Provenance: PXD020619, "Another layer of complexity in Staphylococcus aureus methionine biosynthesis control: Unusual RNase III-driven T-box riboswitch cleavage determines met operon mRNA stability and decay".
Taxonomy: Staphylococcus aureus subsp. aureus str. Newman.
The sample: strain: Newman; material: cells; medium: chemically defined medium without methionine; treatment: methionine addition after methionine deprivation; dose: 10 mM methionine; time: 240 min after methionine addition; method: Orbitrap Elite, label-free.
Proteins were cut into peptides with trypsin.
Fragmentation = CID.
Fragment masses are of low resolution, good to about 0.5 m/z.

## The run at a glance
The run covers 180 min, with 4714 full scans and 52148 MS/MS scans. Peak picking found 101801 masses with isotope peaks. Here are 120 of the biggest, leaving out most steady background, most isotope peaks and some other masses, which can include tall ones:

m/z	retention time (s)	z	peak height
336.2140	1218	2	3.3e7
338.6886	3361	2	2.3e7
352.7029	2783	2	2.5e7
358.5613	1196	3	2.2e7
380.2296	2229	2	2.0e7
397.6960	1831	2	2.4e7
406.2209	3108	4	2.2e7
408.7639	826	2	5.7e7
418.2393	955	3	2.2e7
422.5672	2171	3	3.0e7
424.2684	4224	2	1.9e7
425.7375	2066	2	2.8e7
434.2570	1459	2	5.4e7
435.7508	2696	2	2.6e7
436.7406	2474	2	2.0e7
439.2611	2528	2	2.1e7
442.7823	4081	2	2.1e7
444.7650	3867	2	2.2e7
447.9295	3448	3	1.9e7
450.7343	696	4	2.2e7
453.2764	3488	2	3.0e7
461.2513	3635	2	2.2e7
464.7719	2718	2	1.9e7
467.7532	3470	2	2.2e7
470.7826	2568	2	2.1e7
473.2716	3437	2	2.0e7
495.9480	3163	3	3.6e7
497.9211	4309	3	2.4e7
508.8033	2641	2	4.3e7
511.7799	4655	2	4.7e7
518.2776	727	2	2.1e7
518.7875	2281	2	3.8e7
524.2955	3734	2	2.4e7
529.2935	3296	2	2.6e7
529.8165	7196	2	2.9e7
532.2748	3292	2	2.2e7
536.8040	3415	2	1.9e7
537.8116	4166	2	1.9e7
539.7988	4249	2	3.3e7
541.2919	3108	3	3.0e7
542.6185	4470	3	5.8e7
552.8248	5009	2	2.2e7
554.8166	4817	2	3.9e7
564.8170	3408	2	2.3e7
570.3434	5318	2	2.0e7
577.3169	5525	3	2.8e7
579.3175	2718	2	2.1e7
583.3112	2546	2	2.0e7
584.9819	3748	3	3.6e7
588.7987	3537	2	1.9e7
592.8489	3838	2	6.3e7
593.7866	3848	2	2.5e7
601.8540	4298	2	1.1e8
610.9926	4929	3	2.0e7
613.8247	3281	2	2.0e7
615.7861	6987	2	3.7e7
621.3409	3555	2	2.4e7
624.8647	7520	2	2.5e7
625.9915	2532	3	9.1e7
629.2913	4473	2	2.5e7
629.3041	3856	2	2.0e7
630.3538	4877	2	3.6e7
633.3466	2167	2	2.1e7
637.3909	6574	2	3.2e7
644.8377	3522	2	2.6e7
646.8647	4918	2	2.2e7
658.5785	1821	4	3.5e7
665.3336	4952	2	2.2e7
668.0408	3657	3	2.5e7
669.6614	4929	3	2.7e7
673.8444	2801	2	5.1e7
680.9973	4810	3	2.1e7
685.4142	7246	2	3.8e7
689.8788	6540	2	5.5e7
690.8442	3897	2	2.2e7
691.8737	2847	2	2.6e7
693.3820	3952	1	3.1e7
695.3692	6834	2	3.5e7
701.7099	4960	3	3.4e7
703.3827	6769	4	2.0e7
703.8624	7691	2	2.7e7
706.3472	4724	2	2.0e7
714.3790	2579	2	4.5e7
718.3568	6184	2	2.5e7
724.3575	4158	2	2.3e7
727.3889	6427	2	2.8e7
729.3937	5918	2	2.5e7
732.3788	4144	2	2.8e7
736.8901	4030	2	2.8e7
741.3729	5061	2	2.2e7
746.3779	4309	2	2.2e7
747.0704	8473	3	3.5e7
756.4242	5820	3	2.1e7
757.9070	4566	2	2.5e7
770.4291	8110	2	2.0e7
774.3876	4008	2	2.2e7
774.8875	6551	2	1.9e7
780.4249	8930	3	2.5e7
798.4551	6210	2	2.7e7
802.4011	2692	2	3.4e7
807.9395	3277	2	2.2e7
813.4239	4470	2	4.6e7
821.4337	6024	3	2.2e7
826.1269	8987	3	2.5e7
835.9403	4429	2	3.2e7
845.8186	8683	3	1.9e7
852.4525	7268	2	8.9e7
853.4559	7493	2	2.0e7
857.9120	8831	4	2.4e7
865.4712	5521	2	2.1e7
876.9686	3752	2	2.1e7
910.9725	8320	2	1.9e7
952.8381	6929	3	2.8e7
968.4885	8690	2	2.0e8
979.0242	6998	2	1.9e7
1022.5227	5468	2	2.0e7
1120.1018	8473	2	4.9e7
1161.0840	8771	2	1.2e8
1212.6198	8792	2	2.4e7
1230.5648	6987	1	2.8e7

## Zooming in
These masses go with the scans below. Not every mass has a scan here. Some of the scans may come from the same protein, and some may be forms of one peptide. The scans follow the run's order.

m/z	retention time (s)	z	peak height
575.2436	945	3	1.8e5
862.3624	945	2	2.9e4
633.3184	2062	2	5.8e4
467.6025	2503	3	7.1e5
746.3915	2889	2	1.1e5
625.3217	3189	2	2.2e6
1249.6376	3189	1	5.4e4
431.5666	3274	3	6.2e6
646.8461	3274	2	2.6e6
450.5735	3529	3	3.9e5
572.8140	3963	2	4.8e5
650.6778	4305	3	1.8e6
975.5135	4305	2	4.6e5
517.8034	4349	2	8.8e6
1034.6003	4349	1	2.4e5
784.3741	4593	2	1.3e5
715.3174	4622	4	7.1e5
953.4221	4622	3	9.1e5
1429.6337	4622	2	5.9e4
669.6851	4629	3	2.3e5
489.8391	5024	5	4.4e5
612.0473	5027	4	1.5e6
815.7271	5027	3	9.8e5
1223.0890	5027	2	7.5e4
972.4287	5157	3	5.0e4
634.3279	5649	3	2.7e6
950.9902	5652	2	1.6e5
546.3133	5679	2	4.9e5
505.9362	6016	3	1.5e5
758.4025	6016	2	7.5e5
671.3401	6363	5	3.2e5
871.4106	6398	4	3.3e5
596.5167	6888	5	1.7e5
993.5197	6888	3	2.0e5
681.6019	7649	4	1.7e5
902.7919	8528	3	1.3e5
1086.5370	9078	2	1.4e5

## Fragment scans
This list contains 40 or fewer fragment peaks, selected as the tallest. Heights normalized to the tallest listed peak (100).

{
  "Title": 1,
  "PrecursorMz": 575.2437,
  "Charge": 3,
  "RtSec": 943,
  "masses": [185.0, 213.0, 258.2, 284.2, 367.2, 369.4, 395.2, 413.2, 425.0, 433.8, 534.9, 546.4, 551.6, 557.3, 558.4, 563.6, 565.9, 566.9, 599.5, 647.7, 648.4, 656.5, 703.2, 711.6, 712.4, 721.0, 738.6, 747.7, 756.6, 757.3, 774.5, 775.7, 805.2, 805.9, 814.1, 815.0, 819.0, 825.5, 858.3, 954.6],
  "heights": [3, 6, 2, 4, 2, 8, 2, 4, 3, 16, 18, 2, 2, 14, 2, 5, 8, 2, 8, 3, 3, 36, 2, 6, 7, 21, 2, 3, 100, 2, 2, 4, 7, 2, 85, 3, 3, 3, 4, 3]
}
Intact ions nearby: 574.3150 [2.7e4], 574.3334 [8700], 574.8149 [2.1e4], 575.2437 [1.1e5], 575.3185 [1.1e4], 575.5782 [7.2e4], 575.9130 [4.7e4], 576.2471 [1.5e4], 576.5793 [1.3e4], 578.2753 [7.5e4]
Fragment annotation:
| m/z | ion |
|---|---|
| 369.4 | y5 2+ |
| 433.8 | y6 2+ +E |
| 534.9 | y8 2+ +SD |
| 599.5 | y9 2+ +E |
| 656.5 | y10 2+ +N |
| 721.0 | y11 2+ +E |
| 756.6 | y12 2+ +A |
| 814.1 | y13 2+ +D |
| 213.0 | b2 +PD |
| 284.2 | b3 +A |
| 413.2 | b4 +E |
| 858.3 | b8 |
| 185.0 | a2 |
Candidate: PDAENESDENRYER (99%)
Protein: Citrate synthase (citZ, A0A0H3K8Z0)

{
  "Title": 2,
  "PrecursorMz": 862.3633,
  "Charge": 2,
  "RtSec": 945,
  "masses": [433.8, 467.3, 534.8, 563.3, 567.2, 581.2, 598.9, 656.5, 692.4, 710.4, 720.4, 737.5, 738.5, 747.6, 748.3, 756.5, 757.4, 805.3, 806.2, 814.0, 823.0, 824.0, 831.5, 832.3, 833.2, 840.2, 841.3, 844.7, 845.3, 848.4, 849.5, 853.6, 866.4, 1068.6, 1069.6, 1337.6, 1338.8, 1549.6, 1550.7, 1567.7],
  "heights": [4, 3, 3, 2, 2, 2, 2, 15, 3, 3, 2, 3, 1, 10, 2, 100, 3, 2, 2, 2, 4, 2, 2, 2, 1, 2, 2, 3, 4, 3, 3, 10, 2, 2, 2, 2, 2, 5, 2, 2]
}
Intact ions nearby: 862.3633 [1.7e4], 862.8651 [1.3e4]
The same neutral mass as scan 1, at another charge and at about the same time. The peaks in common include scan 1's y8 2+, y12 2+ and y13 2+.
Fragment annotation:
| m/z | ion |
|---|---|
| 467.3 | y3 +YER |
| 737.5 | y5 +NR |
| 1068.6 | y8 +SDE |
| 534.8 | y8 2+ |
| 756.5 | y12 2+ |
| 814.0 | y13 2+ +D |
| 1549.6 | b13 |
| 848.4 | y6-H2O |
| 849.5 | y6-NH3 |
| 747.6 | y12-H2O 2+ |
| 840.2 | b8-H2O |
| 656.5 | b6 or y10 2+ |
| 853.6 | prec-H2O 2+ |
| 738.5 | y5 isotope |
| 1550.7 | b13 isotope |
Candidate: PDAENESDENRYER (99%)
Protein: Citrate synthase (citZ, A0A0H3K8Z0)

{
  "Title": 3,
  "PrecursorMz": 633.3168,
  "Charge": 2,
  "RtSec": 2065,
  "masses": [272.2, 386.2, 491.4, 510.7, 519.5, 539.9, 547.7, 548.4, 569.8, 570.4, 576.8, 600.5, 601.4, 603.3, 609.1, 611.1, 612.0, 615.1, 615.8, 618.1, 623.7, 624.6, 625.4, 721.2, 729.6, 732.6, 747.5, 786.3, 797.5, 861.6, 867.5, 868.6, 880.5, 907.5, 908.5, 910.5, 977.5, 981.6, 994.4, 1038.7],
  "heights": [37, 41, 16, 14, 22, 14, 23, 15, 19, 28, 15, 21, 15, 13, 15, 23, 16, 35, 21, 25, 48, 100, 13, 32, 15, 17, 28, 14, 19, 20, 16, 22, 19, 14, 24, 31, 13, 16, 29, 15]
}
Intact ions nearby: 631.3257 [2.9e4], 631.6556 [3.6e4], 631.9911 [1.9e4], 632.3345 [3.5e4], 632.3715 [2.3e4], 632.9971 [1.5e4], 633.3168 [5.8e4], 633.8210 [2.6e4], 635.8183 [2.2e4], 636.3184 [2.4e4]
Fragment annotation:
| m/z | ion |
|---|---|
| 272.2 | y2 +PR |
| 386.2 | y3 +N |
| 600.5 | y5 +TL |
| 747.5 | y6 +M[Oxidation] |
| 910.5 | y7 +Y |
| 1038.7 | y8 +Q |
| 576.8 | y9 2+ +N |
| 880.5 | b7 |
| 994.4 | b8 +N |
| 977.5 | b8-NH3 |
| 491.4 | a4 |
| 624.6 | prec-H2O 2+ |
Candidate: LNQYM[Oxidation]TLNPR (99%)
Protein: Citrate synthase (citZ, A0A0H3K8Z0)

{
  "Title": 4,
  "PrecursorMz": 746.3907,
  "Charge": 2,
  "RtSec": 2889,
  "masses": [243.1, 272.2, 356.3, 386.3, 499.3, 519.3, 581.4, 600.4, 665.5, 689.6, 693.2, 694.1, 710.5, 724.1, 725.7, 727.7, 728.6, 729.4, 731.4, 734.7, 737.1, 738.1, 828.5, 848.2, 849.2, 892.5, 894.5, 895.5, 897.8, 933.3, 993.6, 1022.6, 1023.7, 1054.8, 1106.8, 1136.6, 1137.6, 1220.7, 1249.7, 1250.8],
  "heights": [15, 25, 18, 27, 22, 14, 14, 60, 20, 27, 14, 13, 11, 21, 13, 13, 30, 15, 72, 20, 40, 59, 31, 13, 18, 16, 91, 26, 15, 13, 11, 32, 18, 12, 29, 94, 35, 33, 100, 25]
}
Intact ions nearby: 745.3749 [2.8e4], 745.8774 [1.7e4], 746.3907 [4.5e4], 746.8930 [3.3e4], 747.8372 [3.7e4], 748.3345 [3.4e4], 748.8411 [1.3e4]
Compared with scan 3, this peptide measures about 226.15 Da heavier. The peaks in common include scan 3's y2, y3 and y5. Moved by the same mass, divided by the ion's charge: scan 3's b8 to 1220.7 (b10 here), y7 to 1136.6 (y9 here), y9 2+ to 689.6 (y11 2+ here).
Fragment annotation:
| m/z | ion |
|---|---|
| 272.2 | y2 +PR |
| 386.3 | y3 +N |
| 499.3 | y4 +L |
| 600.4 | y5 +T |
| 731.4 | y6 +M |
| 894.5 | y7 +Y |
| 1022.6 | y8 +Q |
| 1136.6 | y9 +N |
| 1249.7 | y10 +L |
| 689.6 | y11 2+ +K |
| 243.1 | b2 +[Carbamidomethyl]-GK |
| 356.3 | b3 +L |
| 892.5 | b7 |
| 993.6 | b8 +T |
| 1220.7 | b10 +LN |
| 581.4 | b5-NH3 |
| 737.1 | prec-H2O 2+ |
| 895.5 | y7 isotope |
| 1023.7 | y8 isotope |
| 1137.6 | y9 isotope |
| 1250.8 | y10 isotope |
Candidate: [Carbamidomethyl]-GKLNQYMTLNPR (85%)
Protein: Citrate synthase (citZ, A0A0H3K8Z0)

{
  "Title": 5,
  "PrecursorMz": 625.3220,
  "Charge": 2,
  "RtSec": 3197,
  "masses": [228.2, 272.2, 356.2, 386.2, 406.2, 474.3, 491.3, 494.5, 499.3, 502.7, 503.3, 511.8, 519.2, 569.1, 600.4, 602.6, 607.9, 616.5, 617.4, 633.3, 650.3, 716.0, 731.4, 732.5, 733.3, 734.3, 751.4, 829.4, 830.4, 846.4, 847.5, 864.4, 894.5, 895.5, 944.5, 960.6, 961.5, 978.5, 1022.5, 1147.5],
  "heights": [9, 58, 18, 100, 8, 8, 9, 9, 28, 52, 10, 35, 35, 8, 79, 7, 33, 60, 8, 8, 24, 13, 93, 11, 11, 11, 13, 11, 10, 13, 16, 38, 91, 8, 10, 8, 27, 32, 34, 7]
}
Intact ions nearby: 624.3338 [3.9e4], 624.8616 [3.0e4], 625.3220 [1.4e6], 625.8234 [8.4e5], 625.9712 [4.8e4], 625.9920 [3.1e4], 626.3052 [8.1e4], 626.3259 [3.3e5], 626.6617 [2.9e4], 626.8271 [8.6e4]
Compared with scan 3, this peptide measures about 15.99 Da lighter. The peaks in common include that scan's y2, y3 and y5. Shifted by that mass: that scan's b7 to 864.4, b8 to 978.5, y6 to 731.4, y7 to 894.5, y8 to 1022.5.
Fragment annotation:
| m/z | ion |
|---|---|
| 272.2 | y2 +PR |
| 386.2 | y3 +N |
| 499.3 | y4 +L |
| 600.4 | y5 +T |
| 731.4 | y6 +M |
| 894.5 | y7 +Y |
| 1022.5 | y8 +Q |
| 511.8 | y8 2+ |
| 569.1 | y9 2+ +N |
| 228.2 | b2 +LN |
| 356.2 | b3 +Q |
| 519.2 | b4 +Y |
| 650.3 | b5 +M |
| 751.4 | b6 +T |
| 864.4 | b7 +L |
| 978.5 | b8 +N |
| 633.3 | b5-NH3 |
| 733.3 | b6-H2O |
| 846.4 | b7-H2O |
| 847.5 | b7-NH3 |
| 960.6 | b8-H2O |
| 961.5 | b8-NH3 |
| 491.3 | a4 |
| 616.5 | prec-H2O 2+ |
| 732.5 | y6 isotope |
| 895.5 | y7 isotope |
Candidate: LNQYMTLNPR (99%)
Protein: Citrate synthase (citZ, A0A0H3K8Z0)

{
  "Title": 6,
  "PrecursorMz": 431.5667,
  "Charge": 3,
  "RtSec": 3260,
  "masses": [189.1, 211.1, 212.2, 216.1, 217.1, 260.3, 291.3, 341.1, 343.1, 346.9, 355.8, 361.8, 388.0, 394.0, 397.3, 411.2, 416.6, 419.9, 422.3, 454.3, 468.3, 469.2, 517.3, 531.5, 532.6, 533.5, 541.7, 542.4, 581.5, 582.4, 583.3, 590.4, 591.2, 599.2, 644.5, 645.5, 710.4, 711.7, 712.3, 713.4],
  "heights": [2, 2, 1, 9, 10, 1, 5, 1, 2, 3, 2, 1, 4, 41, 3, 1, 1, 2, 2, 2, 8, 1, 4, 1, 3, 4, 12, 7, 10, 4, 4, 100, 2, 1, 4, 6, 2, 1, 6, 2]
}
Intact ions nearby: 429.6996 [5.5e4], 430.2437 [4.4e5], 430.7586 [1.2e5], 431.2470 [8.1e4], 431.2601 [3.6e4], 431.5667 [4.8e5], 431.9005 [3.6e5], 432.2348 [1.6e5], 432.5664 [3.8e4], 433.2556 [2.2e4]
Fragment annotation:
| m/z | ion |
|---|---|
| 397.3 | y3 +HLK |
| 468.3 | y4 +A |
| 291.3 | y5 2+ +L |
| 710.4 | y6 +E |
| 541.7 | y9 2+ +NEE |
| 590.4 | y10 2+ +P |
| 394.0 | y10 3+ |
| 712.3 | b6 |
| 517.3 | b9 2+ +LAH |
| 346.9 | y6-H2O 2+ |
| 581.5 | y5 or y10-H2O 2+ |
| 469.2 | y4 isotope |
| 713.4 | b6 isotope |
Candidate: LPNEEELAHLK (99%)
Protein: Citrate synthase (citZ, A0A0H3K8Z0)

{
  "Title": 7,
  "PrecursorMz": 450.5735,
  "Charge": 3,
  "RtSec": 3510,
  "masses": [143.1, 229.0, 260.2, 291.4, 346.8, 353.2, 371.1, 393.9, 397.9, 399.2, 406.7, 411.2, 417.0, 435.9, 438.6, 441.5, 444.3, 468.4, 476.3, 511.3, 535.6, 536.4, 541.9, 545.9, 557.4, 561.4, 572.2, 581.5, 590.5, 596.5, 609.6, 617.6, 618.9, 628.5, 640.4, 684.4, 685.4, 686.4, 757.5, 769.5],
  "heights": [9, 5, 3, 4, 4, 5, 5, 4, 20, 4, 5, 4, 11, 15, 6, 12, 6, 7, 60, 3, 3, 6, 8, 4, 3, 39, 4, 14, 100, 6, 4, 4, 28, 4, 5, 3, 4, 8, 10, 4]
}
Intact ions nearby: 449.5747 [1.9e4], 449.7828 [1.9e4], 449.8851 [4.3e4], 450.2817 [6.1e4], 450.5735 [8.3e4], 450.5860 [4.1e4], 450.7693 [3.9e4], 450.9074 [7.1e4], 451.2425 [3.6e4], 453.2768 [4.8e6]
Against scan 6, the neutral mass is about 57.02 Da heavier. Recurring here: scan 6's y5 2+, y9 2+ and y10 2+. Shifted by that mass, divided by the ion's charge: scan 6's b6 to 769.5, b9 2+ to 545.9.
Fragment annotation:
| m/z | ion |
|---|---|
| 260.2 | y2 +LK |
| 581.5 | y5 +LAH |
| 291.4 | y5 2+ |
| 541.9 | y9 2+ |
| 590.5 | y10 2+ +P |
| 511.3 | b4 |
| 640.4 | b5 +E |
| 769.5 | b6 +E |
| 441.5 | b7 2+ +L |
| 545.9 | b9 2+ +AH |
| 143.1 | a1 |
Candidate: [Carbamidomethyl]-LPNEEELAHLK (75%)
Protein: Citrate synthase (citZ, A0A0H3K8Z0), if the peptide is right

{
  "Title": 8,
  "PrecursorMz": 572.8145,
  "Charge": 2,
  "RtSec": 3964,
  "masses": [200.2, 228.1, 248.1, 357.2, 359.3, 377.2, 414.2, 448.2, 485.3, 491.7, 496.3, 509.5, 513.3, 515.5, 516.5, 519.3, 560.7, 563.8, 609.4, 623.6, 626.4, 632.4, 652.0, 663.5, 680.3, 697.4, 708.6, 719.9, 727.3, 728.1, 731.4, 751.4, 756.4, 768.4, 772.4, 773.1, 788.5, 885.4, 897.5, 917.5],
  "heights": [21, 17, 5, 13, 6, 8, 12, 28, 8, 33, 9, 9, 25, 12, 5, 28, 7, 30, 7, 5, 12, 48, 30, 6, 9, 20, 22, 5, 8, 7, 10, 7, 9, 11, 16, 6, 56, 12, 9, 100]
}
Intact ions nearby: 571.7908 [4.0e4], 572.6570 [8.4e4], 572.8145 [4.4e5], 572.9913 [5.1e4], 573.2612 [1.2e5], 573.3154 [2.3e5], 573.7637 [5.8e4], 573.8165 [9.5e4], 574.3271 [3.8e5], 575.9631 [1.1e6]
Fragment annotation:
| m/z | ion |
|---|---|
| 248.1 | y2 +TK |
| 377.2 | y3 +E |
| 448.2 | y4 +A |
| 519.3 | y5 +A |
| 632.4 | y6 +I |
| 731.4 | y7 +V |
| 788.5 | y8 +G |
| 917.5 | y9 +E |
| 228.1 | b2 +[Carbamidomethyl]-GL |
| 357.2 | b3 +E |
| 414.2 | b4 +G |
| 513.3 | b5 +V |
| 626.4 | b6 +I |
| 697.4 | b7 +A |
| 768.4 | b8 +A |
| 897.5 | b9 +E |
| 359.3 | y3-H2O |
| 609.4 | b6-NH3 |
| 200.2 | a2 |
| 485.3 | a5 |
| 563.8 | prec-H2O 2+ |
Candidate: [Carbamidomethyl]-GLEGVIAAETK (85%)
Protein: Citrate synthase (citZ, A0A0H3K8Z0)

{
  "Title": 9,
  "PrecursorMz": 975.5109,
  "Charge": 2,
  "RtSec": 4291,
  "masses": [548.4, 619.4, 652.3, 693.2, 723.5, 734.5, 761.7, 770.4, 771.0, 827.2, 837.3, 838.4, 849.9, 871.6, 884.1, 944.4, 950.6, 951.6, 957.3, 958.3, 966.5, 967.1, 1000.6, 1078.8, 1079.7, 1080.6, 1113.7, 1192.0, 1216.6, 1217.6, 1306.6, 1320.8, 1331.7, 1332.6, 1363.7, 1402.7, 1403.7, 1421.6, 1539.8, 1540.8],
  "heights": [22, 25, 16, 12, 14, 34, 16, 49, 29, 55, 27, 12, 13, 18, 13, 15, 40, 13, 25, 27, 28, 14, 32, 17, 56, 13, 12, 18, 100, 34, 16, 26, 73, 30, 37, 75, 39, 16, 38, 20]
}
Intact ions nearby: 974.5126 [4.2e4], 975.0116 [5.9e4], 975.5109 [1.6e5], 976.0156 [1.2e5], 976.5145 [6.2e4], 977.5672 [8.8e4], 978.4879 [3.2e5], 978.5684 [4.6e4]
Fragment annotation:
| m/z | ion |
|---|---|
| 652.3 | y6 |
| 723.5 | y7 +A |
| 950.6 | y9 +LN |
| 1079.7 | y10 +E |
| 1216.6 | y11 +H |
| 1331.7 | y12 +D |
| 1402.7 | y13 +A |
| 1539.8 | y14 +H |
| 770.4 | y14 2+ |
| 827.2 | y15 2+ +L |
| 548.4 | b5 |
| 619.4 | b6 +A |
| 734.5 | b7 +D |
| 871.6 | b8 +H |
| 1000.6 | b9 +E |
| 1113.7 | b10 +L |
| 966.5 | prec-H2O 2+ |
| 951.6 | y9 isotope |
| 1080.6 | y10 isotope |
| 1217.6 | y11 isotope |
| 1332.6 | y12 isotope |
| 1403.7 | y13 isotope |
| 1540.8 | y14 isotope |
Candidate: ALILHADHELNASAFTAR (99%)
Protein: Citrate synthase (citZ, A0A0H3K8Z0)

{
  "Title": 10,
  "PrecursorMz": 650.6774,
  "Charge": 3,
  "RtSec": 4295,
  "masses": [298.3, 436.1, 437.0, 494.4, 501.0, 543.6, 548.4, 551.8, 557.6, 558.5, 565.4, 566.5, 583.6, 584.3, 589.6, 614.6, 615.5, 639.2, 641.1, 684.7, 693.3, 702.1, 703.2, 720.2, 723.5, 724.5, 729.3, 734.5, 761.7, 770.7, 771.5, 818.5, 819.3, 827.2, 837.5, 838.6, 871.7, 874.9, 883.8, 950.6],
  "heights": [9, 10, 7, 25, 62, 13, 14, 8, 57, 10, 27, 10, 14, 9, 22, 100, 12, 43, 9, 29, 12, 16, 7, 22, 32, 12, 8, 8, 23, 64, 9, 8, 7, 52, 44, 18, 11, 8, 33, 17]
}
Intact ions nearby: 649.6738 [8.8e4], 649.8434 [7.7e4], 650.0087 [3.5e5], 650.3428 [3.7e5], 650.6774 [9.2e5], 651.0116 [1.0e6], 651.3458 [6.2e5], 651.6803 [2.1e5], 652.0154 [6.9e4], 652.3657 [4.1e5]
Same neutral mass as scan 9, in a different charge state and at about the same time. Recurring here: scan 9's b5, b7, b8, y7, y9, y14 2+ and y15 2+.
Fragment annotation:
| m/z | ion |
|---|---|
| 494.4 | y4 |
| 565.4 | y5 +A |
| 723.5 | y7 +AS |
| 837.5 | y8 +N |
| 950.6 | y9 +L |
| 702.1 | y13 2+ |
| 770.7 | y14 2+ +H |
| 827.2 | y15 2+ +L |
| 551.8 | y15 3+ |
| 883.8 | y16 2+ +I |
| 589.6 | y16 3+ |
| 298.3 | b3 +ALI |
| 548.4 | b5 +LH |
| 734.5 | b7 +AD |
| 871.7 | b8 +H |
| 501.0 | b9 2+ +E |
| 557.6 | b10 2+ +L |
| 614.6 | b11 2+ +N |
| 729.3 | b14 2+ +ASA |
| 641.1 | b12-H2O 2+ |
| 720.2 | b14-H2O 2+ |
| 566.5 | y5 isotope |
| 724.5 | y7 isotope |
| 838.6 | y8 isotope |
Candidate: ALILHADHELNASAFTAR (99%)
Protein: Citrate synthase (citZ, A0A0H3K8Z0)

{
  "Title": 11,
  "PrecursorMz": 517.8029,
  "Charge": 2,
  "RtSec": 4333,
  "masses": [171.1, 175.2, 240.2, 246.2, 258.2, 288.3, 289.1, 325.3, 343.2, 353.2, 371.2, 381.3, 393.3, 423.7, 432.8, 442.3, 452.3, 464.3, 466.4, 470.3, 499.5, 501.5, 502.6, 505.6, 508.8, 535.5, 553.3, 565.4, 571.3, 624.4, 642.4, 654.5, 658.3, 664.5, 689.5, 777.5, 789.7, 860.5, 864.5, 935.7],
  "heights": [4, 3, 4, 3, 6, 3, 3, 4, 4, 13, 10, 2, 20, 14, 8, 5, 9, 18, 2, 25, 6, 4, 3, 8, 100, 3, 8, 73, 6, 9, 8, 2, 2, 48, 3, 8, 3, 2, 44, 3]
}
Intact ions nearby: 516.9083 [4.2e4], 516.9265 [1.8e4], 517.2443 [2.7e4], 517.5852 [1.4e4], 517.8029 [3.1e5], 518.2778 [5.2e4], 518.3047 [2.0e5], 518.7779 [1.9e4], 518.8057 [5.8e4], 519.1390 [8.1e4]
Fragment annotation:
| m/z | ion |
|---|---|
| 175.2 | y1 +R |
| 246.2 | y2 +A |
| 393.3 | y3 +F |
| 464.3 | y4 +A |
| 565.4 | y5 +T |
| 664.5 | y6 +V |
| 777.5 | y7 +L |
| 864.5 | y8 +S |
| 432.8 | y8 2+ |
| 935.7 | y9 +A |
| 171.1 | b2 +VA |
| 258.2 | b3 +S |
| 371.2 | b4 +L |
| 470.3 | b5 +V |
| 571.3 | b6 +T |
| 642.4 | b7 +A |
| 860.5 | b9 +FA |
| 423.7 | y8-H2O 2+ |
| 240.2 | b3-H2O |
| 353.2 | b4-H2O |
| 452.3 | b5-H2O |
| 553.3 | b6-H2O |
| 624.4 | b7-H2O |
| 343.2 | a4 |
| 442.3 | a5 |
| 508.8 | prec-H2O 2+ |
Candidate: VASLVTAFAR (99%)
Protein: Citrate synthase (citZ, A0A0H3K8Z0)

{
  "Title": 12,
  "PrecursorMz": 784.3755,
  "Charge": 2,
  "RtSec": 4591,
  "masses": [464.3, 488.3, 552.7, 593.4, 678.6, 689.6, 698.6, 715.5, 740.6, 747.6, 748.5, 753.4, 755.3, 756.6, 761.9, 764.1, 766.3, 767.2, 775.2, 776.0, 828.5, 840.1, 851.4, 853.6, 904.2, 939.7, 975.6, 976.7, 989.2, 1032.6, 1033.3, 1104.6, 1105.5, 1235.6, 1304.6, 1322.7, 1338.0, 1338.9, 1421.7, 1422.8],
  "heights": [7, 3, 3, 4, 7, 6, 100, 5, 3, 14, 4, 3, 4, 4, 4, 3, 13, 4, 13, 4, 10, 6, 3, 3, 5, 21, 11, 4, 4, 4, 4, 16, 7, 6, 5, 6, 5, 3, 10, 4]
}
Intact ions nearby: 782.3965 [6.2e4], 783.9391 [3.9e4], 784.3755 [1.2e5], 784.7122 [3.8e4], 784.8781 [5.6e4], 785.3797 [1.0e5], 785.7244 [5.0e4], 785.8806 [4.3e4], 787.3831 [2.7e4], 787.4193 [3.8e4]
Fragment annotation:
| m/z | ion |
|---|---|
| 464.3 | y4 |
| 593.4 | y5 +E |
| 740.6 | y6 +F |
| 853.6 | y7 +L |
| 698.6 | y12 2+ |
| 715.5 | b6 |
| 828.5 | b7 +L |
| 975.6 | b8 +F |
| 1104.6 | b9 +E |
| 1235.6 | b10 +M |
| 1322.7 | b11 +S |
| 1421.7 | b12 +V |
| 1304.6 | b11-H2O |
| 775.2 | prec-H2O 2+ |
| 976.7 | b8 isotope |
| 1105.5 | b9 isotope |
| 1422.8 | b12 isotope |
Candidate: [Carbamidomethyl]-DAGREELFEMSVK (60%) / D[Carbamidomethyl]AGREELFEMSVK (10%)
Protein: Citrate synthase (citZ, A0A0H3K8Z0), if the peptide is right

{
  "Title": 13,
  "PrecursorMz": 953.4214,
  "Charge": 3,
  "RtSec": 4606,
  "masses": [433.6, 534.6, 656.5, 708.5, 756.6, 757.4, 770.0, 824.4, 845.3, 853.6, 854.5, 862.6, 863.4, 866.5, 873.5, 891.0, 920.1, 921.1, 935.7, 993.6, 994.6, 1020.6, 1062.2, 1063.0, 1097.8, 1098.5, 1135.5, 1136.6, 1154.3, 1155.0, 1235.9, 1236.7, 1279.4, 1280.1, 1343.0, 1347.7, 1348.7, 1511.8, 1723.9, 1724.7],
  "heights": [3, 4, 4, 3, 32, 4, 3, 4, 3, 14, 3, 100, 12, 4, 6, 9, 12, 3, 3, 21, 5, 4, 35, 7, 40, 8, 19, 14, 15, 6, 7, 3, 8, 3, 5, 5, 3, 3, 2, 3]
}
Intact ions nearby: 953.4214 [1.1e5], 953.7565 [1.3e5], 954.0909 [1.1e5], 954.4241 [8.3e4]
Against scan 1, the neutral mass is about 1134.53 Da heavier. The peaks in common include scan 1's y10 2+ and y12 2+. Shifted by that mass: scan 1's b2 to 1347.7 (b12 here).
Fragment annotation:
| m/z | ion |
|---|---|
| 866.5 | y6 |
| 656.5 | y10 2+ |
| 1511.8 | y12 +AE |
| 756.6 | y12 2+ |
| 1723.9 | y14 +PD |
| 862.6 | y14 2+ |
| 993.6 | y16 2+ +FD |
| 1062.2 | y17 2+ +H |
| 1097.8 | y18 2+ +A |
| 1154.3 | y19 2+ +I |
| 770.0 | y19 3+ |
| 1235.9 | y20 2+ +Y |
| 824.4 | y20 3+ |
| 1279.4 | y21 2+ +S |
| 891.0 | y22 3+ +L |
| 873.5 | b8 |
| 1020.6 | b9 +F |
| 1135.5 | b10 +D |
| 1347.7 | b12 +PD |
| 1343.0 | b23 2+ |
| 920.1 | y15 2+ or y23 3+ |
| 1136.6 | b10 isotope |
| 1348.7 | b12 isotope |
| 1724.7 | y14 isotope |
Candidate: TSLSYIAHFDPDAENESDENRYER (99%)
Protein: Citrate synthase (citZ, A0A0H3K8Z0)

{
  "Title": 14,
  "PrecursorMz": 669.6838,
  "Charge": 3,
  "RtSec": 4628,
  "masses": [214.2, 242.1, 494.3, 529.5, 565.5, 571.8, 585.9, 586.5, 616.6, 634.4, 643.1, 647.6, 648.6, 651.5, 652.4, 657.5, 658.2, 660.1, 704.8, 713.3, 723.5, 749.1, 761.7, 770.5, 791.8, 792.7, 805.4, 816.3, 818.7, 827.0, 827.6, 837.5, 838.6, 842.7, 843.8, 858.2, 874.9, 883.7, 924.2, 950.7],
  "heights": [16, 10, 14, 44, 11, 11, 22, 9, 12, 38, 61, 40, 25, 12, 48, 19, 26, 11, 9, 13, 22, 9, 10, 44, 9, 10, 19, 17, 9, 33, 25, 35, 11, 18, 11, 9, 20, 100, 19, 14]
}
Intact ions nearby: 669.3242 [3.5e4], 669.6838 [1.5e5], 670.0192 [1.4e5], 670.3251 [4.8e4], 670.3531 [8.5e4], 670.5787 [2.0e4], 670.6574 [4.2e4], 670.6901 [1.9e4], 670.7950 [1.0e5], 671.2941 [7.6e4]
Relative to scan 10, this peptide measures about 57.02 Da heavier. The peaks in common include that scan's y4, y5, y7, y8, y9, y14 2+, y15 2+ and y16 2+. Moved by the same mass, divided by the ion's charge: that scan's b9 2+ to 529.5, b10 2+ to 585.9, b11 2+ to 643.1.
Fragment annotation:
| m/z | ion |
|---|---|
| 494.3 | y4 |
| 565.5 | y5 +A |
| 652.4 | y6 +S |
| 723.5 | y7 +A |
| 837.5 | y8 +N |
| 950.7 | y9 +L |
| 770.5 | y14 2+ |
| 827.0 | y15 2+ +L |
| 883.7 | y16 2+ +I |
| 242.1 | b2 +[Carbamidomethyl]-AL |
| 529.5 | b9 2+ |
| 585.9 | b10 2+ +L |
| 643.1 | b11 2+ +N |
| 657.5 | y12-H2O 2+ |
| 214.2 | a2 |
| 838.6 | y8 isotope |
Candidate: [Carbamidomethyl]-ALILHADHELNASAFTAR (65%)
Protein: Citrate synthase (citZ, A0A0H3K8Z0), if the peptide is right

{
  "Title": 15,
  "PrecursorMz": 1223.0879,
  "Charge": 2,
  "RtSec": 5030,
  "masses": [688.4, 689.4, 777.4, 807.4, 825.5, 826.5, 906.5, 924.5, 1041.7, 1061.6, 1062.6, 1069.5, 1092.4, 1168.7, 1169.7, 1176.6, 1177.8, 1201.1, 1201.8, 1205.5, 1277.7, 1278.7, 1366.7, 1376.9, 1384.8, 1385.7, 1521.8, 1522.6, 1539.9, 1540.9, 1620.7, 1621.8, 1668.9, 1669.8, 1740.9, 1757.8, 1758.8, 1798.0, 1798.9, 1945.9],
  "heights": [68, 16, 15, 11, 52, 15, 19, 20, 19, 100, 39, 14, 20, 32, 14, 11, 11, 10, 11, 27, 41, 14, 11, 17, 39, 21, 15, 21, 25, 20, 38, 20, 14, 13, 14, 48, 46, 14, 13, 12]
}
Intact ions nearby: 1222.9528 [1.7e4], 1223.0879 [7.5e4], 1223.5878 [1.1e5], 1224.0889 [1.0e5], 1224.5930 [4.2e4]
Fragment annotation:
| m/z | ion |
|---|---|
| 688.4 | y6 |
| 825.5 | y7 +H |
| 924.5 | y8 +V |
| 1061.6 | y9 +H |
| 1176.6 | y10 +D |
| 1277.7 | y11 +T |
| 1376.9 | y12 +V |
| 1539.9 | y13 +Y |
| 1668.9 | y14 +E |
| 1798.0 | y15 +E |
| 1041.7 | y17 2+ +HF |
| 1092.4 | y18 2+ +T |
| 777.4 | b6 |
| 906.5 | b7 +E |
| 1069.5 | b8 +Y |
| 1168.7 | b9 +V |
| 1384.8 | b11 +TD |
| 1521.8 | b12 +H |
| 1620.7 | b13 +V |
| 1757.8 | b14 +H |
| 807.4 | y7-H2O |
| 1366.7 | b11-H2O |
| 689.4 | y6 isotope |
| 826.5 | y7 isotope |
| 1062.6 | y9 isotope |
| 1169.7 | b9 isotope |
| 1278.7 | y11 isotope |
| 1385.7 | b11 isotope |
| 1540.9 | y13 isotope |
| 1621.8 | b13 isotope |
| 1669.8 | y14 isotope |
| 1758.8 | b14 isotope |
| 1798.9 | y15 isotope |
Candidate: VYTHFEEYVTDHVHPMTALR (99%)
Protein: Citrate synthase (citZ, A0A0H3K8Z0)

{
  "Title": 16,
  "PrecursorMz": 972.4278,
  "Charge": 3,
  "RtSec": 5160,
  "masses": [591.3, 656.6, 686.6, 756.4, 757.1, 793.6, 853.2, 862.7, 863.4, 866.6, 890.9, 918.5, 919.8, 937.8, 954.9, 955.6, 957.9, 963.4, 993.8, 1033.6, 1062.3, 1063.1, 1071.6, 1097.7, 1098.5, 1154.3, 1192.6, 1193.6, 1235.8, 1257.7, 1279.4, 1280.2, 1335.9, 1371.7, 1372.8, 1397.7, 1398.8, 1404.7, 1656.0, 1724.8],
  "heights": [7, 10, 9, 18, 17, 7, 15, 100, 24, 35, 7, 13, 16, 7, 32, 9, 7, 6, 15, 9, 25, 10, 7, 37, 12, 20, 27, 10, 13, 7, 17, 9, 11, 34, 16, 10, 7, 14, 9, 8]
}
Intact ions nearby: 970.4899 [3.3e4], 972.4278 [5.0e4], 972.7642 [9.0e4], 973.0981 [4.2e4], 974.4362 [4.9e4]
Against scan 13, the neutral mass is about 57.02 Da heavier. Shared peaks include that scan's y14 2+, y16 2+, y17 2+, y18 2+, y19 2+, y20 2+, y21 2+ and y22 3+. Shifted by that mass: scan 13's b10 to 1192.6, b12 to 1404.7.
Fragment annotation:
| m/z | ion |
|---|---|
| 866.6 | y6 |
| 656.6 | y10 2+ |
| 756.4 | y12 2+ +AE |
| 862.7 | y14 2+ +PD |
| 993.8 | y16 2+ +FD |
| 1062.3 | y17 2+ +H |
| 1097.7 | y18 2+ +A |
| 1154.3 | y19 2+ +I |
| 1235.8 | y20 2+ +Y |
| 1279.4 | y21 2+ +S |
| 1335.9 | y22 2+ +L |
| 890.9 | y22 3+ |
| 793.6 | b7 |
| 1192.6 | b10 +HFD |
| 1404.7 | b12 +PD |
| 963.4 | y7-H2O |
| 591.3 | b5-H2O |
| 853.2 | y21 3+ or y14-H2O 2+ |
| 919.8 | y15 2+ or y23 3+ |
| 1193.6 | b10 isotope |
Candidate: [Carbamidomethyl]-TSLSYIAHFDPDAENESDENRYER (70%)
Protein: Citrate synthase (citZ, A0A0H3K8Z0), if the peptide is right

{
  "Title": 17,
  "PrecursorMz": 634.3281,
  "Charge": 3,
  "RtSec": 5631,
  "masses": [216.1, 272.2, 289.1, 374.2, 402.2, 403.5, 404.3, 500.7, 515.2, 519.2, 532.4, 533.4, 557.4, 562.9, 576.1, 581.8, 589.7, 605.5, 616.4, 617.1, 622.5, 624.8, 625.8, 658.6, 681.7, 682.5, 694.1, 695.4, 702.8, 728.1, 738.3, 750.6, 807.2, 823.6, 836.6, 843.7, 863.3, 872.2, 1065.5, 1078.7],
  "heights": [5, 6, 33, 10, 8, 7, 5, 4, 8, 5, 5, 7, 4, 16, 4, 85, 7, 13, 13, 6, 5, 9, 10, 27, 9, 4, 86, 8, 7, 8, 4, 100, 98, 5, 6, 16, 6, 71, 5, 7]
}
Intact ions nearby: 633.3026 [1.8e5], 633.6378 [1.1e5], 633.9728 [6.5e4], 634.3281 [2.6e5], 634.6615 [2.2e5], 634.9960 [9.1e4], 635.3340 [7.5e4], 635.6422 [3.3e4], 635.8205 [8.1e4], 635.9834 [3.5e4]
Fragment annotation:
| m/z | ion |
|---|---|
| 289.1 | y2 +NR |
| 532.4 | y4 +KD |
| 695.4 | y5 +Y |
| 823.6 | y6 +Q |
| 1065.5 | y8 +LE |
| 533.4 | y8 2+ |
| 658.6 | y10 2+ +HI |
| 694.1 | y11 2+ +A |
| 750.6 | y12 2+ +I |
| 843.7 | y13 2+ +W |
| 562.9 | y13 3+ |
| 872.2 | y14 2+ +G |
| 581.8 | y14 3+ |
| 605.5 | y15 3+ +A |
| 216.1 | b3 +SAG |
| 402.2 | b4 +W |
| 515.2 | b5 +I |
| 836.6 | b8 +AHI |
| 1078.7 | b10 +LE |
| 807.2 | b14 2+ |
| 272.2 | y2-NH3 |
| 374.2 | a4 |
Candidate: SAGWIAHILEQYKDNR (99%)
Protein: Citrate synthase (citZ, A0A0H3K8Z0)

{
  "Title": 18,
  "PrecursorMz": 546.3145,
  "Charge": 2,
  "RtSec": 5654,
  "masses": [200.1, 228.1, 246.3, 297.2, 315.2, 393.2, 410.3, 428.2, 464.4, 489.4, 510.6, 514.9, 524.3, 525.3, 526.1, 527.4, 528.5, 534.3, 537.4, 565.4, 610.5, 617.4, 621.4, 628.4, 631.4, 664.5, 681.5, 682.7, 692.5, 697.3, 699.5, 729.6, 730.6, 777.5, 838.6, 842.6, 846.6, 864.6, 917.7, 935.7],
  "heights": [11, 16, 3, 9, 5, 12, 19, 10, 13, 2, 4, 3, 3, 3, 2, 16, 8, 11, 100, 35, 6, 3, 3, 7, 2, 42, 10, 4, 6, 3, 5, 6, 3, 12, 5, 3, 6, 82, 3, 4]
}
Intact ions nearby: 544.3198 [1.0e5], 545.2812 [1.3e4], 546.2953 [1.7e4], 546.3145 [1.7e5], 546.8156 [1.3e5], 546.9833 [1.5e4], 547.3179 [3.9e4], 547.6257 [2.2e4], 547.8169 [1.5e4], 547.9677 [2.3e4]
Compared with scan 11, this peptide measures about 57.02 Da heavier. Recurring here: that scan's y2, y3, y4, y5, y6, y7, y8 and y9. Shifted by that mass: that scan's b2 to 228.1, b3 to 315.2, b4 to 428.2, b5 to 527.4, b6 to 628.4.
Fragment annotation:
| m/z | ion |
|---|---|
| 246.3 | y2 +AR |
| 393.2 | y3 +F |
| 464.4 | y4 +A |
| 565.4 | y5 +T |
| 664.5 | y6 +V |
| 777.5 | y7 +L |
| 864.6 | y8 +S |
| 935.7 | y9 +A |
| 228.1 | b2 +[Carbamidomethyl]-VA |
| 315.2 | b3 +S |
| 428.2 | b4 +L |
| 527.4 | b5 +V |
| 628.4 | b6 +T |
| 699.5 | b7 +A |
| 297.2 | b3-H2O |
| 410.3 | b4-H2O |
| 610.5 | b6-H2O |
| 681.5 | b7-H2O |
| 200.1 | a2 |
| 537.4 | prec-H2O 2+ |
Candidate: [Carbamidomethyl]-VASLVTAFAR (80%)
Protein: Citrate synthase (citZ, A0A0H3K8Z0), if the peptide is right

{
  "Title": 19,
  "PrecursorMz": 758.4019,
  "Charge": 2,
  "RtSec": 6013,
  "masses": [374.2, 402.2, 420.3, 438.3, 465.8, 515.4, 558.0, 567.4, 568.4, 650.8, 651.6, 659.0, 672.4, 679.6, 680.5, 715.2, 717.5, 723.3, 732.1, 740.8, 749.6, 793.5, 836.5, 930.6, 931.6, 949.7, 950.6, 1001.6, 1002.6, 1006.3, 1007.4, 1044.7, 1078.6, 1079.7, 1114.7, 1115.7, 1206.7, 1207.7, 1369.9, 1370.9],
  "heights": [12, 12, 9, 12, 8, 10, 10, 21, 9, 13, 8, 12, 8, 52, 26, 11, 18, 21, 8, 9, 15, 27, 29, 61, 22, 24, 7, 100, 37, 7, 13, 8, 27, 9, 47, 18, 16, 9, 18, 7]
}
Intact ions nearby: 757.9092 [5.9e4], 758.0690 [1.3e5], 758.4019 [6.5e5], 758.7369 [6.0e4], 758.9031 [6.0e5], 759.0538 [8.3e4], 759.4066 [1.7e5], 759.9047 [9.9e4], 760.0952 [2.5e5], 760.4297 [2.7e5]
Relative to scan 17, this peptide measures about 385.17 Da lighter. Recurring here: scan 17's b4, b5, b8 and b10. Moved by the same mass, divided by the ion's charge: that scan's y6 to 438.3 (y3 here), y8 to 680.5 (y5 here), y10 2+ to 465.8 (y7 2+ here), y12 2+ to 558.0 (y9 2+ here), y14 2+ to 679.6 (y11 2+ here).
Fragment annotation:
| m/z | ion |
|---|---|
| 438.3 | y3 +QYK |
| 567.4 | y4 +E |
| 680.5 | y5 +L |
| 793.5 | y6 +I |
| 930.6 | y7 +H |
| 465.8 | y7 2+ |
| 1001.6 | y8 +A |
| 1114.7 | y9 +I |
| 558.0 | y9 2+ |
| 679.6 | y11 2+ +GW |
| 715.2 | y12 2+ +A |
| 402.2 | b4 |
| 515.4 | b5 +I |
| 723.3 | b7 +AH |
| 836.5 | b8 +I |
| 949.7 | b9 +L |
| 1078.6 | b10 +E |
| 1206.7 | b11 +Q |
| 1369.9 | b12 +Y |
| 420.3 | y3-H2O |
| 374.2 | a4 |
| 749.6 | prec-H2O 2+ |
| 931.6 | y7 isotope |
| 950.6 | b9 isotope |
| 1002.6 | y8 isotope |
| 1079.7 | b10 isotope |
| 1115.7 | y9 isotope |
| 1207.7 | b11 isotope |
| 1370.9 | b12 isotope |
Candidate: SAGWIAHILEQYK (99%)
Protein: Citrate synthase (citZ, A0A0H3K8Z0)

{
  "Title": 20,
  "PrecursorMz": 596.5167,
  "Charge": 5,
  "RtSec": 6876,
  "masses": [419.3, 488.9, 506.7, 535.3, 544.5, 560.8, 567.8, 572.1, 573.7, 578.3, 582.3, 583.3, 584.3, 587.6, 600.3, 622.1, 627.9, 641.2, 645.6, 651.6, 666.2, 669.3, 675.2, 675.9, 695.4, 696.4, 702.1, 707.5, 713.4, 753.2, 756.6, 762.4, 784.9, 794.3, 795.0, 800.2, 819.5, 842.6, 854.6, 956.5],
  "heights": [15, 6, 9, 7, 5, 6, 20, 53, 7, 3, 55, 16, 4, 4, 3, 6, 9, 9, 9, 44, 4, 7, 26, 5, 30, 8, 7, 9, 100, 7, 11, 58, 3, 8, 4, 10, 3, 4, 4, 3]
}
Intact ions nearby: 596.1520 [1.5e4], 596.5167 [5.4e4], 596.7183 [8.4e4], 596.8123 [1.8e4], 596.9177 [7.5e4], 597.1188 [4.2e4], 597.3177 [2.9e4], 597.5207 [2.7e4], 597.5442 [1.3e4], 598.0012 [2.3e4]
Fragment annotation:
| m/z | ion |
|---|---|
| 419.3 | y3 +MLR |
| 582.3 | y4 +Y |
| 695.4 | y5 +L |
| 842.6 | y6 +F |
| 956.5 | y7 +N |
| 702.1 | b12 2+ |
| 506.7 | b13 3+ +D |
| 627.9 | b16 3+ +LSY |
| 651.6 | b17 3+ +A |
| 713.4 | b19 3+ +AN |
| 762.4 | b20 3+ +F |
| 800.2 | b21 3+ +L |
| 675.2 | b18 3+ or y11 2+ |
| 583.3 | y4 isotope |
| 696.4 | y5 isotope |
Candidate: VRQDKEPLKPNPDLSYAANFLYMLR (50%) / VRQDKEPIKPNPDLSYAANFLYMLR (50%)
Protein: Citrate synthase (citZ, A0A0H3K8Z0)

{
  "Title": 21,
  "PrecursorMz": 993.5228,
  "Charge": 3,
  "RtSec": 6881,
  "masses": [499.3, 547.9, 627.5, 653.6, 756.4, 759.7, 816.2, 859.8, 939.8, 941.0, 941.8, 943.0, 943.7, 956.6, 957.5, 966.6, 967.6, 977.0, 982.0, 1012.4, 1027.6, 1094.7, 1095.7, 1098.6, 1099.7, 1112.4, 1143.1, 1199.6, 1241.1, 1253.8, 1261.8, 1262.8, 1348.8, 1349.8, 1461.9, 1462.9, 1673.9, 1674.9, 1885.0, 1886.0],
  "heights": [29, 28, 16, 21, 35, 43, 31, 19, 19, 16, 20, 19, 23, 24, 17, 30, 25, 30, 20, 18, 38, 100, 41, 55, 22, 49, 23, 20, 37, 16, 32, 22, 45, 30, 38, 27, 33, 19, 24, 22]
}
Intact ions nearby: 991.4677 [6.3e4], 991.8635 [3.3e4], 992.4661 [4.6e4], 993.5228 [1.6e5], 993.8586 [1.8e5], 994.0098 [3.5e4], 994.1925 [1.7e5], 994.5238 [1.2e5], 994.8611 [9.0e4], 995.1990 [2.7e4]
Fragment annotation:
| m/z | ion |
|---|---|
| 956.6 | y7 |
| 1027.6 | y8 +A |
| 1098.6 | y9 +A |
| 1261.8 | y10 +Y |
| 1348.8 | y11 +S |
| 1461.9 | y12 +L |
| 1673.9 | y14 +PD |
| 1885.0 | y16 +PN |
| 1112.4 | y19 2+ +PLK |
| 1241.1 | y21 2+ +KE |
| 499.3 | b4 |
| 627.5 | b5 +K |
| 756.4 | b6 +E |
| 966.6 | b8 +PL |
| 1094.7 | b9 +K |
| 547.9 | b9 2+ |
| 653.6 | b11 2+ +PN |
| 759.7 | b13 2+ +PD |
| 816.2 | b14 2+ +L |
| 859.8 | b15 2+ +S |
| 977.0 | b17 2+ +YA |
| 1012.4 | b18 2+ +A |
| 1199.6 | b21 2+ +NFL |
| 957.5 | y7 isotope |
| 1095.7 | b9 isotope |
| 1099.7 | y9 isotope |
| 1262.8 | y10 isotope |
| 1349.8 | y11 isotope |
| 1462.9 | y12 isotope |
| 1674.9 | y14 isotope |
| 1886.0 | y16 isotope |
Candidate: VRQDKEPLKPNPDLSYAANFLYMLR (50%) / VRQDKEPIKPNPDLSYAANFLYMLR (50%)
Protein: Citrate synthase (citZ, A0A0H3K8Z0)

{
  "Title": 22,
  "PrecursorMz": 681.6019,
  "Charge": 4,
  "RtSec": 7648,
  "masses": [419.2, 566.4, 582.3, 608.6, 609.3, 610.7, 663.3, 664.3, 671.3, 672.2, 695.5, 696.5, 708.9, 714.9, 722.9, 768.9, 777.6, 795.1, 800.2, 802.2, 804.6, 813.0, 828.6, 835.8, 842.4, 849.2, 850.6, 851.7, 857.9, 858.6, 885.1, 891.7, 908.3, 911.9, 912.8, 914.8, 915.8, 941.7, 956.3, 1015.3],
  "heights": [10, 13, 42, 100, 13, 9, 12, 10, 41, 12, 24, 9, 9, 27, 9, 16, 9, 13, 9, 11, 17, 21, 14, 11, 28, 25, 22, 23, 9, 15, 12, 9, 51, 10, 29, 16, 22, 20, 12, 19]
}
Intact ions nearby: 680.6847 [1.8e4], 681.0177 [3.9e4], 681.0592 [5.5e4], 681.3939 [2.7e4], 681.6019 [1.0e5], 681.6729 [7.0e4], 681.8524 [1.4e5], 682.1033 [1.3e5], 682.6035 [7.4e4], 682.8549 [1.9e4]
Fragment annotation:
| m/z | ion |
|---|---|
| 419.2 | y3 +MLR |
| 582.3 | y4 +Y |
| 695.5 | y5 +L |
| 842.4 | y6 +F |
| 956.3 | y7 +N |
| 849.2 | b15 2+ |
| 941.7 | b17 2+ +AN |
| 1015.3 | b18 2+ +F |
| 804.6 | b14-H2O 2+ |
| 696.5 | y5 isotope |
Candidate: QDKEPLKPNPDLSYAANFLYMLR (45%) / QDKEPIKPNPDLSYAANFLYMLR (45%)
Protein: Citrate synthase (citZ, A0A0H3K8Z0)

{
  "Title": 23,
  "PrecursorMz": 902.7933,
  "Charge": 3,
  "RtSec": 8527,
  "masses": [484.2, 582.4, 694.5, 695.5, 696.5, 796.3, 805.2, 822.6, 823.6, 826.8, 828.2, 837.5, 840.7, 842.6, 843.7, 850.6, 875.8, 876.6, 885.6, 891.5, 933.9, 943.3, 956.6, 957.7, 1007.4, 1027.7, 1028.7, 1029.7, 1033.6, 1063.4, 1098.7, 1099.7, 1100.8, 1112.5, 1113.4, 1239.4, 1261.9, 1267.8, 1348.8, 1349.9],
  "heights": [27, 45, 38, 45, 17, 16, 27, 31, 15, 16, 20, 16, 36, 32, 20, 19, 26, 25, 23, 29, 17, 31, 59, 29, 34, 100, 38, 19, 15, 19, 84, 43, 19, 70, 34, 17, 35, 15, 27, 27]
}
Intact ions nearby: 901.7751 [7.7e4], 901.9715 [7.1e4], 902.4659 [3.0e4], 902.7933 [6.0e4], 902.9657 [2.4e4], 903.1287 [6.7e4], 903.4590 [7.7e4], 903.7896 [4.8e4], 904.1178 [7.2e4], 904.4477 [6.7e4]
Fragment annotation:
| m/z | ion |
|---|---|
| 582.4 | y4 |
| 695.5 | y5 +L |
| 842.6 | y6 +F |
| 956.6 | y7 +N |
| 1027.7 | y8 +A |
| 1098.7 | y9 +A |
| 1261.9 | y10 +Y |
| 1348.8 | y11 +S |
| 837.5 | y14 2+ +PDL |
| 943.3 | y16 2+ +PN |
| 1007.4 | y17 2+ +K |
| 1112.5 | y19 2+ +PL |
| 484.2 | b4 |
| 694.5 | b6 +PL |
| 822.6 | b7 +K |
| 1033.6 | b9 +PN |
| 805.2 | b14 2+ |
| 840.7 | b15 2+ +A |
| 1063.4 | b19 2+ |
| 885.6 | y15-H2O 2+ |
| 696.5 | y5 isotope |
| 823.6 | b7 isotope |
| 843.7 | y6 isotope |
| 957.7 | y7 isotope |
| 1028.7 | y8 isotope |
| 1099.7 | y9 isotope |
| 1349.9 | y11 isotope |
Candidate: [Gln->pyro-Glu]-QDKEPLKPNPDLSYAANFLYMLR (50%) / [Gln->pyro-Glu]-QDKEPIKPNPDLSYAANFLYMLR (50%)
Protein: Citrate synthase (citZ, A0A0H3K8Z0)

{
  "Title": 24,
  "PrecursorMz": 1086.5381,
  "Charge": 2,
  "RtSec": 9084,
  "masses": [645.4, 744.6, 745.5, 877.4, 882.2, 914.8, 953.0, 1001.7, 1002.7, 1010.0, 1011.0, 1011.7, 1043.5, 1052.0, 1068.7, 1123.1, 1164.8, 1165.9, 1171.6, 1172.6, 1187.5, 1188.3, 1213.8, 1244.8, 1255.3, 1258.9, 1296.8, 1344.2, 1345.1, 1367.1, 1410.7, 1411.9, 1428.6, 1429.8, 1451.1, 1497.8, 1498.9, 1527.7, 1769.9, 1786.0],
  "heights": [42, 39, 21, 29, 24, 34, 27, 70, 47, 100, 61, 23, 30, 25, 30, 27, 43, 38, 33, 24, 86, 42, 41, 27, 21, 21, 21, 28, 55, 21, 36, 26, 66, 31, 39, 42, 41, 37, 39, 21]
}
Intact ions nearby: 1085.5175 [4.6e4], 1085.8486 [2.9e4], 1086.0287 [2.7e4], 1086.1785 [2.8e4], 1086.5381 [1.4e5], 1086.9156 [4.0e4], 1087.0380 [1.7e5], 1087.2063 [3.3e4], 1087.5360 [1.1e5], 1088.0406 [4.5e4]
Fragment annotation:
| m/z | ion |
|---|---|
| 645.4 | y7 |
| 744.6 | y8 +V |
| 914.8 | y10 +GI |
| 1001.7 | y11 +S |
| 1164.8 | y12 +Y |
| 1410.7 | y14 +DM |
| 1497.8 | y15 +S |
| 877.4 | b8 |
| 1171.6 | b10 +MY |
| 1428.6 | b13 +SGI |
| 1527.7 | b14 +V |
| 745.5 | y8 isotope |
| 1002.7 | y11 isotope |
| 1165.9 | y12 isotope |
| 1172.6 | b10 isotope |
| 1411.9 | y14 isotope |
| 1498.9 | y15 isotope |
Candidate: [Carbamidomethyl]-C[Carbamidomethyl]AVSSLSDMYSGIVAAVGSLK (30%)
Protein: Citrate synthase (citZ, A0A0H3K8Z0), if the peptide is right

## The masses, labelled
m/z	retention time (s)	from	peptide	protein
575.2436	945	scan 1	PDAENESDENRYER	citZ
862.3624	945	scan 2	PDAENESDENRYER	citZ
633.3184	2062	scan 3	LNQYM[Oxidation]TLNPR	citZ
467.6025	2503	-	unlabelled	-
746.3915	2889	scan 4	[Carbamidomethyl]-GKLNQYMTLNPR	citZ
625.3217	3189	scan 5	LNQYMTLNPR	citZ
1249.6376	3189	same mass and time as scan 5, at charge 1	LNQYMTLNPR	citZ
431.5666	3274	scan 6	LPNEEELAHLK	citZ
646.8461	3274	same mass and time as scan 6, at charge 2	LPNEEELAHLK	citZ
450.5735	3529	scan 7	[Carbamidomethyl]-LPNEEELAHLK (uncertain)	citZ, if the peptide is right
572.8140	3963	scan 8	[Carbamidomethyl]-GLEGVIAAETK	citZ
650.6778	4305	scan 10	ALILHADHELNASAFTAR	citZ
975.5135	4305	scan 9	ALILHADHELNASAFTAR	citZ
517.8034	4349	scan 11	VASLVTAFAR	citZ
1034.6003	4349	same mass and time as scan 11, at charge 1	VASLVTAFAR	citZ
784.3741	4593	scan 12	[Carbamidomethyl]-DAGREELFEMSVK (uncertain)	citZ, if the peptide is right
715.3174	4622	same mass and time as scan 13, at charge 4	TSLSYIAHFDPDAENESDENRYER	citZ
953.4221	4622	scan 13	TSLSYIAHFDPDAENESDENRYER	citZ
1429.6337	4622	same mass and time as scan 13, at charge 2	TSLSYIAHFDPDAENESDENRYER	citZ
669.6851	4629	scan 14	[Carbamidomethyl]-ALILHADHELNASAFTAR (uncertain)	citZ, if the peptide is right
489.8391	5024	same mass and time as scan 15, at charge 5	VYTHFEEYVTDHVHPMTALR	citZ
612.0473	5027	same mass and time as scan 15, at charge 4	VYTHFEEYVTDHVHPMTALR	citZ
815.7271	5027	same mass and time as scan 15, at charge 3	VYTHFEEYVTDHVHPMTALR	citZ
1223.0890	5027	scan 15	VYTHFEEYVTDHVHPMTALR	citZ
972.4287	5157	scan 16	[Carbamidomethyl]-TSLSYIAHFDPDAENESDENRYER (uncertain)	citZ, if the peptide is right
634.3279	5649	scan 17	SAGWIAHILEQYKDNR	citZ
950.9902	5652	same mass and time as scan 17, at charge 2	SAGWIAHILEQYKDNR	citZ
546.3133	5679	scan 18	[Carbamidomethyl]-VASLVTAFAR (uncertain)	citZ, if the peptide is right
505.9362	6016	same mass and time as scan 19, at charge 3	SAGWIAHILEQYK	citZ
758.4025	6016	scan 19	SAGWIAHILEQYK	citZ
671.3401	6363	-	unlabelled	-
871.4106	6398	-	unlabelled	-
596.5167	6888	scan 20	VRQDKEPLKPNPDLSYAANFLYMLR (I or L uncertain)	citZ
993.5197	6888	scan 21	VRQDKEPLKPNPDLSYAANFLYMLR (I or L uncertain)	citZ
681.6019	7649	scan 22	QDKEPLKPNPDLSYAANFLYMLR (I or L uncertain)	citZ
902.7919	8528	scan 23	[Gln->pyro-Glu]-QDKEPLKPNPDLSYAANFLYMLR (I or L uncertain)	citZ
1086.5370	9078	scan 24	[Carbamidomethyl]-C[Carbamidomethyl]AVSSLSDMYSGIVAAVGSLK (only a guess)	citZ, if the peptide is right

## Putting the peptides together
- Scans 1, 2, 3, 4, 5, 6, 8, 9, 10, 11, 13, 15, 17, 19, 20, 21, 22 and 23: 13 peptides of Citrate synthase (citZ, A0A0H3K8Z0). These scans cover residues 7-17, 54-120, 128-162, 177-194 and 335-350 of its 373 residues. Scans 7, 12, 14, 16, 18 and 24 may belong here too.